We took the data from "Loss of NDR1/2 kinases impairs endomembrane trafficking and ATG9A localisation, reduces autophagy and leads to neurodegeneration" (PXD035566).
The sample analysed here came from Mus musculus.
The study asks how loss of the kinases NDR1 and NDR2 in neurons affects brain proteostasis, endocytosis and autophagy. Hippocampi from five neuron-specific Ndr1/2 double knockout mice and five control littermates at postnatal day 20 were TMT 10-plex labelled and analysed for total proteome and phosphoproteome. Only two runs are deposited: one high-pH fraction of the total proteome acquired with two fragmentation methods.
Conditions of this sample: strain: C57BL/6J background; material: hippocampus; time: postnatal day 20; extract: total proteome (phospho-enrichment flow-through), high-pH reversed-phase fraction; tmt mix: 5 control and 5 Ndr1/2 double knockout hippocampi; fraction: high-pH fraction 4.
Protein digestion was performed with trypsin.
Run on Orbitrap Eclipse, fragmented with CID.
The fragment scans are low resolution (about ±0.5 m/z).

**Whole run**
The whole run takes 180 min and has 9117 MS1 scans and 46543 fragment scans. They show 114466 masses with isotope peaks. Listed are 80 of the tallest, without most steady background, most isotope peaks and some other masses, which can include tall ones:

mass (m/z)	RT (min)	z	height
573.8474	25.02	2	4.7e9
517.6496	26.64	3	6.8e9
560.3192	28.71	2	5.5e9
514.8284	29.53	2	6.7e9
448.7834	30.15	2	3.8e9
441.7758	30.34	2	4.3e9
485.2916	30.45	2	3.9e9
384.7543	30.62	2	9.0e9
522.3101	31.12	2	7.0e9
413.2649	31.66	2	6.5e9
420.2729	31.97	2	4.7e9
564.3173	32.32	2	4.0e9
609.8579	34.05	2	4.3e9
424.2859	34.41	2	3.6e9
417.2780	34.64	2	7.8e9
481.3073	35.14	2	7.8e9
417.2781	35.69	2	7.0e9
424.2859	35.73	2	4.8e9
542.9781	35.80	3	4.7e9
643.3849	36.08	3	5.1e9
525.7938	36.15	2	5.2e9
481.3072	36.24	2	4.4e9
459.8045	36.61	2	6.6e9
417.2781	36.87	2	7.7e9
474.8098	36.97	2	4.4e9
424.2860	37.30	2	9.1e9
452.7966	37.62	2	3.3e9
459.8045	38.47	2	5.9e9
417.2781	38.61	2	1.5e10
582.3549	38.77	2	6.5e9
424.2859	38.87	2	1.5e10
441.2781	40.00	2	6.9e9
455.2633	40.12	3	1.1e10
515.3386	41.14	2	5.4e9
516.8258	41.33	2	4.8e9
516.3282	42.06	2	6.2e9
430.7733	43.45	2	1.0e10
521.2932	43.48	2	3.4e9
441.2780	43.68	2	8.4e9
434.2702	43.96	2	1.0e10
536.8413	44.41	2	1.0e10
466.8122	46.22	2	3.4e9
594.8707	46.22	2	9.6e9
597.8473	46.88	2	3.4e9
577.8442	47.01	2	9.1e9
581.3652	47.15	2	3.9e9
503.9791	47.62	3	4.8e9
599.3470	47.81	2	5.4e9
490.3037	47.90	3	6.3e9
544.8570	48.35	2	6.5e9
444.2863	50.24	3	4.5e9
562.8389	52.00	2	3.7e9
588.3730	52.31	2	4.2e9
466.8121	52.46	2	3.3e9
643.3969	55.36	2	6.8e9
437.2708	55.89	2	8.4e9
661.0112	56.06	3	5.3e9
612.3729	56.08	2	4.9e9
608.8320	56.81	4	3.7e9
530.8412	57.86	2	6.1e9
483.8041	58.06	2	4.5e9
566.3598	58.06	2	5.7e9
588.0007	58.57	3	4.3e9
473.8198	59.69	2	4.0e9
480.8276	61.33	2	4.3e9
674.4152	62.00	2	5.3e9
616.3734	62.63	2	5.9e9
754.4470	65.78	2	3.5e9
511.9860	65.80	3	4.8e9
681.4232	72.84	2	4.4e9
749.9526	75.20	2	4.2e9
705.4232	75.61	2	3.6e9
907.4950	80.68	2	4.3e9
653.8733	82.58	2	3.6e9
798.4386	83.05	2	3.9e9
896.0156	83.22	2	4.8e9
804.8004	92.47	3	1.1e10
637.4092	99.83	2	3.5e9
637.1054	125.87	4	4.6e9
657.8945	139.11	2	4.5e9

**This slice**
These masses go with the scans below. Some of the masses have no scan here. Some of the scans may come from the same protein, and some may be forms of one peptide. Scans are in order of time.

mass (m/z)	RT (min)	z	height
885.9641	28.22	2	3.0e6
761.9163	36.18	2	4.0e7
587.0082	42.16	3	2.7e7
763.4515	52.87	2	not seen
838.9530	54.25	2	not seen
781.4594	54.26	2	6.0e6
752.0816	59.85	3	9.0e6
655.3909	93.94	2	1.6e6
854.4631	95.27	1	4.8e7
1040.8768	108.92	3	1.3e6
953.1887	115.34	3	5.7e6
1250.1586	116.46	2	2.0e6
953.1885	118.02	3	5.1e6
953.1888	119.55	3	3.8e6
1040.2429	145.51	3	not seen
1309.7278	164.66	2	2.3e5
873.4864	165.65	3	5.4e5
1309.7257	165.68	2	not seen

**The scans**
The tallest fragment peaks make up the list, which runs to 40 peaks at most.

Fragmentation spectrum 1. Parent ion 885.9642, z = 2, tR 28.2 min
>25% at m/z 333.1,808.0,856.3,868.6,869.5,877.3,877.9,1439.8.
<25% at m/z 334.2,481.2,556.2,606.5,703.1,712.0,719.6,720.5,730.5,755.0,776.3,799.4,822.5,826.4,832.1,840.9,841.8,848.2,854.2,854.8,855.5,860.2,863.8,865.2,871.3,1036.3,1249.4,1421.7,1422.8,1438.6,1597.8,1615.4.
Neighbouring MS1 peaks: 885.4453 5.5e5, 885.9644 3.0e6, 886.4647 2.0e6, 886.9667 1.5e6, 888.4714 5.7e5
Likeliest peptide: (tmt)-HRVIGSGC(cam)NLDSAR (confidence 60%)
Source protein: L-lactate dehydrogenase B chain (Ldhb, P16125), if the peptide is right
Fragment ions:
* 333.1 = y3
* 481.2 = y9-H2O++
* 703.1 = y13++
* 877.3 = precursor-H2O++
* 877.9 = precursor-NH3++
* 1036.3 = y10
* 1421.7 = b11-NH3
* 1438.6 = b11

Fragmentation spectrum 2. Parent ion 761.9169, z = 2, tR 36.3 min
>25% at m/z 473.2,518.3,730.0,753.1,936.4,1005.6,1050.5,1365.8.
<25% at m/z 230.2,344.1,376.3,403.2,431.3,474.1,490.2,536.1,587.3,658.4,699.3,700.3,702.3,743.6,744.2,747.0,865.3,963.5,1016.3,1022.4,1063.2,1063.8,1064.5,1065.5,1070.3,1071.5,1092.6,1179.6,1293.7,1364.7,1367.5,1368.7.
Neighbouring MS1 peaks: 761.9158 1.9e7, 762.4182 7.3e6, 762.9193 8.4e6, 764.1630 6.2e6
Likeliest peptide: (tmt)-NSSPSYANPK(tmt) (confidence 99%)
Source protein: Raftlin-2 (Rftn2, Q8CHX7)
Fragment ions:
* 344.1 = b1
* 376.3 = y1
* 403.2 = a2
* 431.3 = b2
* 473.2 = y2
* 474.1 = y2 M+1
* 490.2 = a3
* 518.3 = b3
* 587.3 = y3
* 658.4 = y4
* 702.3 = b5
* 753.1 = precursor-H2O++
* 865.3 = b6
* 936.4 = b7
* 1005.6 = y7
* 1050.5 = b8
* 1092.6 = y8
* 1179.6 = y9

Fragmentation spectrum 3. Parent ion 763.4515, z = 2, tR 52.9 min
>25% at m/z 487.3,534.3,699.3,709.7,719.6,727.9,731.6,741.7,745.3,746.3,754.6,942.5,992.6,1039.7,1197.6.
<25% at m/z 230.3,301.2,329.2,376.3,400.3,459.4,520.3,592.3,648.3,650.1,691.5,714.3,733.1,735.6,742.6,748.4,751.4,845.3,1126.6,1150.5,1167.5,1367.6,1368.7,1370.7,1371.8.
Likeliest peptide: (tmt)-VASPPPGVSEK(tmt) (confidence 99%)
Source protein: Striated muscle-specific serine/threonine-protein kinase (Speg, Q62407)
Fragment ions:
* 301.2 = a1
* 329.2 = b1
* 376.3 = y1
* 400.3 = b2
* 459.4 = a3
* 487.3 = b3
* 520.3 = y8++
* 592.3 = y3
* 691.5 = y4
* 748.4 = y5
* 754.6 = precursor-H2O++
* 942.5 = y7
* 1039.7 = y8
* 1126.6 = y9
* 1197.6 = y10

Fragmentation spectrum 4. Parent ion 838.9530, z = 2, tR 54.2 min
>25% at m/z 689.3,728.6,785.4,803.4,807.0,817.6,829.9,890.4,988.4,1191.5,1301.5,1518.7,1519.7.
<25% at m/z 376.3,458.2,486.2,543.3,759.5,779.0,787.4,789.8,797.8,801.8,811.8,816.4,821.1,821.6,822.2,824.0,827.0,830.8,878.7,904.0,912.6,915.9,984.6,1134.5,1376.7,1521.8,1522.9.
Likeliest peptide: (tmt)-AGQGPFSNPSEK(tmt) (confidence 99%)
Source protein: Striated muscle-specific serine/threonine-protein kinase (Speg, Q62407)
Fragment ions:
* 376.3 = y1
* 458.2 = a3
* 486.2 = b3
* 543.3 = b4
* 689.3 = y4
* 787.4 = b6
* 803.4 = y5
* 829.9 = precursor-H2O++
* 890.4 = y6
* 988.4 = b8
* 1134.5 = y8
* 1191.5 = y9
* 1301.5 = b11
* 1376.7 = y11

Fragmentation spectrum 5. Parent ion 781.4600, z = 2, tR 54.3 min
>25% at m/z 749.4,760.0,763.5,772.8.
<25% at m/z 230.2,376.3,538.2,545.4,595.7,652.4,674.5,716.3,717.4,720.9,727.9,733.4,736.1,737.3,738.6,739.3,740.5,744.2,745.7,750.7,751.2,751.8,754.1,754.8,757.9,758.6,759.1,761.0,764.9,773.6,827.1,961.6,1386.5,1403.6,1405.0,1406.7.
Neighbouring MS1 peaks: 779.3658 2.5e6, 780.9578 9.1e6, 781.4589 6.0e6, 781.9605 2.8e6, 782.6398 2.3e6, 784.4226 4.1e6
Likeliest peptide: no confident match

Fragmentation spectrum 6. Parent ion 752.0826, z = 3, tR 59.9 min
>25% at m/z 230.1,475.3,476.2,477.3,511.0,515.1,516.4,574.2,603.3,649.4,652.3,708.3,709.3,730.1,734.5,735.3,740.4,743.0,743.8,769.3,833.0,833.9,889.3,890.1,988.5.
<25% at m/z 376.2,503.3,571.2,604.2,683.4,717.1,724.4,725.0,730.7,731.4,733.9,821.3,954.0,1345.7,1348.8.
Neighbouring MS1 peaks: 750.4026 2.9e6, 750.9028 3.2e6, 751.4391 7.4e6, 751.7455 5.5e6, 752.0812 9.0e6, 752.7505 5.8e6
Likeliest peptide: (tmt)-EIVHIQAGQCGNQIGTK(tmt) (confidence 99%)
Source protein: Tubulin beta-6 chain (Tubb6, Q922F4)
Fragment ions:
* 376.2 = y1
* 475.3 = b6++
* 477.3 = y2
* 511.0 = b7++
* 571.2 = b3
* 603.3 = b9++
* 683.4 = b11++
* 708.3 = b4
* 717.1 = y12++
* 731.4 = b12-H2O++
* 740.4 = b12++
* 821.3 = b5
* 889.3 = y6 or b15++

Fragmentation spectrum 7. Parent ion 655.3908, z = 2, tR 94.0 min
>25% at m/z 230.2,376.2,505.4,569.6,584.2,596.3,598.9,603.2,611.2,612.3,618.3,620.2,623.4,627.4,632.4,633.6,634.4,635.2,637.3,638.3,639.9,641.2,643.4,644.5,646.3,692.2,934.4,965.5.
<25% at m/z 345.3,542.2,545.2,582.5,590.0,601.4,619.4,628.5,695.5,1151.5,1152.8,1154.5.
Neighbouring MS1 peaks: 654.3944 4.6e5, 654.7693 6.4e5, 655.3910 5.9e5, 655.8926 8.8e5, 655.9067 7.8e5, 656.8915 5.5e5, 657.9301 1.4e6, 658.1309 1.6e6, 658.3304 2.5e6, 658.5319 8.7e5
Likeliest peptide: (tmt)-DSLFLEK(tmt) (confidence 98%)
Source protein: Isoform 2 of Tyrosine-protein kinase Fyn (Fyn, P39688-2)
Fragment ions:
* 345.3 = b1
* 376.2 = y1
* 505.4 = y2
* 545.2 = b3
* 601.4 = y3-NH3
* 618.3 = y3
* 646.3 = precursor-H2O++
* 692.2 = b4
* 934.4 = b6
* 965.5 = y6

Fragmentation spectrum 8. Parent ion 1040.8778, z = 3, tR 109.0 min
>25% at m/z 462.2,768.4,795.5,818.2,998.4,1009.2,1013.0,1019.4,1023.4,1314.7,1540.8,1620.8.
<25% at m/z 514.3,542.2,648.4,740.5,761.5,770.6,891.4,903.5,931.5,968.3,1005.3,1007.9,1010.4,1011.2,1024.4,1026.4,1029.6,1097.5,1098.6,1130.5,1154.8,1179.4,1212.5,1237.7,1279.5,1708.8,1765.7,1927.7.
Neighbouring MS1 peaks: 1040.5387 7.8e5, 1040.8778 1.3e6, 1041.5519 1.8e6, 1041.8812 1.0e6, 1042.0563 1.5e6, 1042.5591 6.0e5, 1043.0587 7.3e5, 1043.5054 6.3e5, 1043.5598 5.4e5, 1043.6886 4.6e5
Likeliest peptide: (tmt)-TSESLALIGVDHSLQQDGSSAFGSQK(tmt) (confidence 90%)
Source protein: Cyclin-T1 (Ccnt1, Q9QWV9)
Fragment ions:
* 648.4 = y4
* 761.5 = b13-H2O++
* 768.4 = y20+++
* 770.6 = b13++
* 795.5 = y5
* 818.2 = b14-H2O++ or b6
* 891.4 = b15++
* 903.5 = y15++ or a7
* 931.5 = b7
* 1013.0 = b17++
* 1026.4 = b8-H2O
* 1097.5 = y9
* 1098.6 = y9 M+1
* 1154.8 = b21-H2O++
* 1212.5 = y10

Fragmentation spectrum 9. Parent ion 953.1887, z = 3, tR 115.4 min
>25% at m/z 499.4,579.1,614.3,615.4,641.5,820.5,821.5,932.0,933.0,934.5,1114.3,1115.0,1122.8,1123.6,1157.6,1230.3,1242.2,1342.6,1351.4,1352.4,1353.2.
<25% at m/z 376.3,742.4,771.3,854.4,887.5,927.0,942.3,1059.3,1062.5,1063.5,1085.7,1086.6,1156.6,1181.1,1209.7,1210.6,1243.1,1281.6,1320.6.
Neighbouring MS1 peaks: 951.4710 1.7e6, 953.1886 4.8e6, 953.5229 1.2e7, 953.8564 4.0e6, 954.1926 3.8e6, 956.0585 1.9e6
Likeliest peptide: (tmt)-GIVDQSQQ(deam)AYQEAFEISK(tmt)K(tmt) (confidence 30%); alternatively (tmt)-GIVDQSQ(deam)QAYQEAFEISK(tmt)K(tmt) (confidence 25%); alternatively (tmt)-GIVDQSQQAYQ(deam)EAFEISK(tmt)K(tmt) (confidence 5%)
Same sequence; the site is what is uncertain.
Source protein: 14-3-3 protein zeta/delta (Ywhaz, P63101), if the peptide is right
Fragment ions (first sequence):
* 376.3 = y1
* 579.1 = b9++
* 614.3 = b4
* 615.4 = b4 M+1
* 742.4 = b5
* 820.5 = y3
* 821.5 = y3 M+1
* 1062.5 = y5
* 1063.5 = b17++
* 1122.8 = y15++
* 1157.6 = b9
* 1209.7 = y6
* 1320.6 = b10

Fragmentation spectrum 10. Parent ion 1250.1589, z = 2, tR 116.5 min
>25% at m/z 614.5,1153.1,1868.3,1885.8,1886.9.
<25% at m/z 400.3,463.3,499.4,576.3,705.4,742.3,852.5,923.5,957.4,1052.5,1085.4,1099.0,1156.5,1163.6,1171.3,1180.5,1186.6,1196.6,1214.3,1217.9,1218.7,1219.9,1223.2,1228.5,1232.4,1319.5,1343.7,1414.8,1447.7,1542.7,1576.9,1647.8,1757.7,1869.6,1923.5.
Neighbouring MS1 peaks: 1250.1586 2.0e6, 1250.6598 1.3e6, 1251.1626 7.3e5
Likeliest peptide: (tmt)-GIVDQSQQAYQEAFEISK(tmt) (confidence 99%)
Source protein: 14-3-3 protein zeta/delta (Ywhaz, P63101)
Fragment ions:
* 400.3 = b2
* 463.3 = y2
* 499.4 = b3
* 576.3 = y3
* 614.5 = b4
* 705.4 = y4
* 742.3 = b5
* 852.5 = y5
* 923.5 = y6
* 957.4 = b7
* 1052.5 = y7
* 1085.4 = b8
* 1156.5 = b9
* 1163.6 = y8-NH3
* 1180.5 = y8
* 1319.5 = b10
* 1343.7 = y9
* 1414.8 = y10
* 1447.7 = b11
* 1542.7 = y11
* 1576.9 = b12
* 1647.8 = b13
* 1757.7 = y13
* 1885.8 = y14
* 1886.9 = y14 M+1

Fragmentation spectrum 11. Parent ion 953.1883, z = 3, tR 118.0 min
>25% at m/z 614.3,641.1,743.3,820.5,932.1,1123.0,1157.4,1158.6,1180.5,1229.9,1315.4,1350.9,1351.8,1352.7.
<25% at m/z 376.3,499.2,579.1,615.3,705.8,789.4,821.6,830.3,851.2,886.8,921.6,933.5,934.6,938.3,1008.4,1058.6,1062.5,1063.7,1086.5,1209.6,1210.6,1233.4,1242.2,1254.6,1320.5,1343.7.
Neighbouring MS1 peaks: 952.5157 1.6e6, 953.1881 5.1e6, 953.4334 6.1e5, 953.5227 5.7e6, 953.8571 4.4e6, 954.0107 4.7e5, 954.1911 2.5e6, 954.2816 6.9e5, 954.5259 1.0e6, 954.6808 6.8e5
Likeliest peptide: (tmt)-GIVDQ(deam)SQQAYQEAFEISK(tmt)K(tmt) (confidence 55%); alternatively (tmt)-GIVDQSQQ(deam)AYQEAFEISK(tmt)K(tmt) (confidence 25%); alternatively (tmt)-GIVDQSQ(deam)QAYQEAFEISK(tmt)K(tmt) (confidence 15%)
Same sequence; the site is what is uncertain.
Source protein: 14-3-3 protein zeta/delta (Ywhaz, P63101)
Fragment ions (first sequence):
* 499.2 = b3
* 579.1 = b9++
* 614.3 = b4
* 615.3 = b4 M+1
* 641.1 = y7++
* 705.8 = y14+++ or y8++
* 743.3 = b5
* 789.4 = b12++
* 820.5 = y3
* 821.6 = y3 M+1
* 830.3 = b6
* 851.2 = y10++
* 886.8 = y11++
* 933.5 = y4
* 1062.5 = y5
* 1086.5 = b8
* 1123.0 = y15++
* 1157.4 = b9
* 1158.6 = b9 M+1
* 1180.5 = y16++
* 1209.6 = y6
* 1229.9 = y17++
* 1320.5 = b10

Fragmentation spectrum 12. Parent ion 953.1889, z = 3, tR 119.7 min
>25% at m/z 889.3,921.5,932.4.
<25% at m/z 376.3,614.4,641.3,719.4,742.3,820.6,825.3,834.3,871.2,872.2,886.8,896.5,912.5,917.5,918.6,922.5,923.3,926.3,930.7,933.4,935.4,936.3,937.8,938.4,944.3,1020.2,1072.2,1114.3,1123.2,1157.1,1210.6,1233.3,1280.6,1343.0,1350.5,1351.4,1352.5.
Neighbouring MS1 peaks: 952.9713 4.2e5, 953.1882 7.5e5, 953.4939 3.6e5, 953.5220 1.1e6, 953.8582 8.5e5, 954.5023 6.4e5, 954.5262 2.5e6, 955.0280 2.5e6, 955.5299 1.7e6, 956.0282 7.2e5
Likeliest peptide: (tmt)-GIVDQSQQ(deam)AYQEAFEISK(tmt)K(tmt) (confidence 30%); alternatively (tmt)-GIVDQSQ(deam)QAYQEAFEISK(tmt)K(tmt) (confidence 25%); alternatively (tmt)-GIVDQSQQAYQ(deam)EAFEISK(tmt)K(tmt) (confidence 20%); alternatively (tmt)-GIVDQ(deam)SQQAYQEAFEISK(tmt)K(tmt) (confidence 5%)
Same sequence; the site is what is uncertain.
Source protein: 14-3-3 protein zeta/delta (Ywhaz, P63101)
Fragment ions (first sequence):
* 376.3 = y1
* 614.4 = b4
* 742.3 = b5
* 820.6 = y3
* 825.3 = b13++
* 886.8 = y11++
* 889.3 = b14-H2O++

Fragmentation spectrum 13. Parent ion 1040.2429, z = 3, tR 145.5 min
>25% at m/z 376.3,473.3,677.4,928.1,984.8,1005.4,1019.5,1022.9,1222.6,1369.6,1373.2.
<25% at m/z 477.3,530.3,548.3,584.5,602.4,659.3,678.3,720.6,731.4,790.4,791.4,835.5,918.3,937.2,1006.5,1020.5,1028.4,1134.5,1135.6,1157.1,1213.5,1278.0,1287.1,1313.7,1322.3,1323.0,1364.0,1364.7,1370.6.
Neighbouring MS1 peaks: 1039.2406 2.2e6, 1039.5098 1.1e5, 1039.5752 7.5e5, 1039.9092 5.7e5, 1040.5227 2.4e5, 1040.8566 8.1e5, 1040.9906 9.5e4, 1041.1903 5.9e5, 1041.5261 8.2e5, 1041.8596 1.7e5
Likeliest peptide: none found

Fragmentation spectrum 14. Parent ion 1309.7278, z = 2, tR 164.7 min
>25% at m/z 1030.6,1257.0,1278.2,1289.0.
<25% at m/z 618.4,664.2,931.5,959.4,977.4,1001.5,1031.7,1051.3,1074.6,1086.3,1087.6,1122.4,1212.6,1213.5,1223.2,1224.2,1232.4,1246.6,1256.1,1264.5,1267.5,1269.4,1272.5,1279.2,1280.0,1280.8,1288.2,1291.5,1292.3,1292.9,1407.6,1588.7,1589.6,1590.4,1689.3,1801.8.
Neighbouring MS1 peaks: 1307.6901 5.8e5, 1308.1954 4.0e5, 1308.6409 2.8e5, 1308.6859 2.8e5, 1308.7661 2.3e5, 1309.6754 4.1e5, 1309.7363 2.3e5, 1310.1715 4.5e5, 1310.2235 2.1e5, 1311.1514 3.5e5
Likeliest peptide: (tmt)-IETELRDIC(cam)NDVLSLLEK(tmt) (confidence 90%)
Source protein: 14-3-3 protein zeta/delta (Ywhaz, P63101)
Fragment ions:
* 618.4 = y3
* 931.5 = y6
* 1030.6 = y7
* 1031.7 = y7 M+1
* 1086.3 = b7
* 1588.7 = b11
* 1589.6 = b11 M+1

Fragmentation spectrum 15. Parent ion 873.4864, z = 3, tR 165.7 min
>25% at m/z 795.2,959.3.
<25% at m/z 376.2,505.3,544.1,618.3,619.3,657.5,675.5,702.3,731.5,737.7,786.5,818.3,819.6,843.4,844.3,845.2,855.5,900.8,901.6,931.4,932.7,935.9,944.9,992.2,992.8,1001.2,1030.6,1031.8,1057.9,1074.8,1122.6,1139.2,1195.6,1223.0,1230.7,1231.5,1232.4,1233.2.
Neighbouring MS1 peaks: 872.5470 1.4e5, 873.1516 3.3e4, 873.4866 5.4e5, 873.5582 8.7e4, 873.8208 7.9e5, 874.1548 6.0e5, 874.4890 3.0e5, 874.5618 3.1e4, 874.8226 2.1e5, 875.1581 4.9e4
The same neutral mass as scan 14, in a different charge state. Shared peaks include scan 14's y3, y6 and y7.
Likeliest peptide: (tmt)-IETELRDIC(cam)NDVLSLLEK(tmt) (confidence 99%)
Source protein: 14-3-3 protein zeta/delta (Ywhaz, P63101)
Fragment ions:
* 376.2 = y1
* 505.3 = y2
* 544.1 = b7++
* 618.3 = y3
* 619.3 = y3 M+1
* 702.3 = b4
* 731.5 = y4
* 737.7 = b10++
* 795.2 = b11++
* 818.3 = y5
* 844.3 = b12++
* 900.8 = b13++
* 931.4 = y6
* 935.9 = b14-NH3++ or b14-H2O++
* 944.9 = b14++
* 959.3 = y14++
* 992.2 = b15-H2O++
* 1001.2 = b15++
* 1030.6 = y7
* 1057.9 = b16++

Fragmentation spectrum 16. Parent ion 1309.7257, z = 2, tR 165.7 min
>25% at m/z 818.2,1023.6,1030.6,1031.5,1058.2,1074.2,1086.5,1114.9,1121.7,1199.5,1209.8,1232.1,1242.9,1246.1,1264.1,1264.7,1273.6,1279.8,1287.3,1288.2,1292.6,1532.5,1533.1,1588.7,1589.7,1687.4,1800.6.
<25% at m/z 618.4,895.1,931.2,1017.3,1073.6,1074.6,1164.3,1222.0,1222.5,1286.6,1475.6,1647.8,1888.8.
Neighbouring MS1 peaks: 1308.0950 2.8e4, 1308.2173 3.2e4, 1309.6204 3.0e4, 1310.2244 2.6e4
The same neutral mass as scan 15, at another charge and at about the same time. Recurring here: scan 15's y3, y5, y6 and y7.
Likeliest peptide: (tmt)-IETELRDIC(cam)NDVLSLLEK(tmt) (confidence 99%)
Source protein: 14-3-3 protein zeta/delta (Ywhaz, P63101)
Fragment ions:
* 618.4 = y3
* 818.2 = y5
* 931.2 = y6
* 1023.6 = y15++
* 1030.6 = y7
* 1031.5 = y7 M+1
* 1074.2 = y16++
* 1086.5 = b7
* 1199.5 = b8
* 1532.5 = y11
* 1588.7 = b11
* 1589.7 = b11 M+1
* 1647.8 = y12
* 1800.6 = b13

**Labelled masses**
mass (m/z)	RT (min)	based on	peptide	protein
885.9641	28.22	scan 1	(tmt)-HRVIGSGC(cam)NLDSAR (uncertain)	Ldhb, if the peptide is right
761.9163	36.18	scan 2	(tmt)-NSSPSYANPK(tmt)	Rftn2
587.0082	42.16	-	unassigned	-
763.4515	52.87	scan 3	(tmt)-VASPPPGVSEK(tmt)	Speg
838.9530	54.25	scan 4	(tmt)-AGQGPFSNPSEK(tmt)	Speg
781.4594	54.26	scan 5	unassigned	-
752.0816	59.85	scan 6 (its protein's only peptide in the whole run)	(tmt)-EIVHIQAGQCGNQIGTK(tmt)	Tubb6 (rests on one peptide)
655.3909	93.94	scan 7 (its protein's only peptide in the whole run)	(tmt)-DSLFLEK(tmt)	Fyn (rests on one peptide)
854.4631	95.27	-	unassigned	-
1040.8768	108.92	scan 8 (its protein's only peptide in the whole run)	(tmt)-TSESLALIGVDHSLQQDGSSAFGSQK(tmt)	Ccnt1 (rests on one peptide)
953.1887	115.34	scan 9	(tmt)-GIVDQSQQ(deam)AYQEAFEISK(tmt)K(tmt) (only a guess)	Ywhaz, if the peptide is right
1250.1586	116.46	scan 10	(tmt)-GIVDQSQQAYQEAFEISK(tmt)	Ywhaz
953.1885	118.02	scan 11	(tmt)-GIVDQ(deam)SQQAYQEAFEISK(tmt)K(tmt) (site uncertain)	Ywhaz
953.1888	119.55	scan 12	(tmt)-GIVDQSQQ(deam)AYQEAFEISK(tmt)K(tmt) (site uncertain)	Ywhaz
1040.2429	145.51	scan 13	unassigned	-
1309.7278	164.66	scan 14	(tmt)-IETELRDIC(cam)NDVLSLLEK(tmt)	Ywhaz
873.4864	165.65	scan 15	(tmt)-IETELRDIC(cam)NDVLSLLEK(tmt)	Ywhaz
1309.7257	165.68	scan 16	(tmt)-IETELRDIC(cam)NDVLSLLEK(tmt)	Ywhaz

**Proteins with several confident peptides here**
- Scans 3 and 4: 2 peptides of Striated muscle-specific serine/threonine-protein kinase (Speg, Q62407). These scans cover residues 2286-2296 and 2757-2768 of its 3262 residues.
- Scans 10, 11, 12, 14, 15 and 16: 3 peptides of 14-3-3 protein zeta/delta (Ywhaz, P63101). These scans cover residues 86-103 and 140-158 of its 245 residues. Scan 9 may belong here too.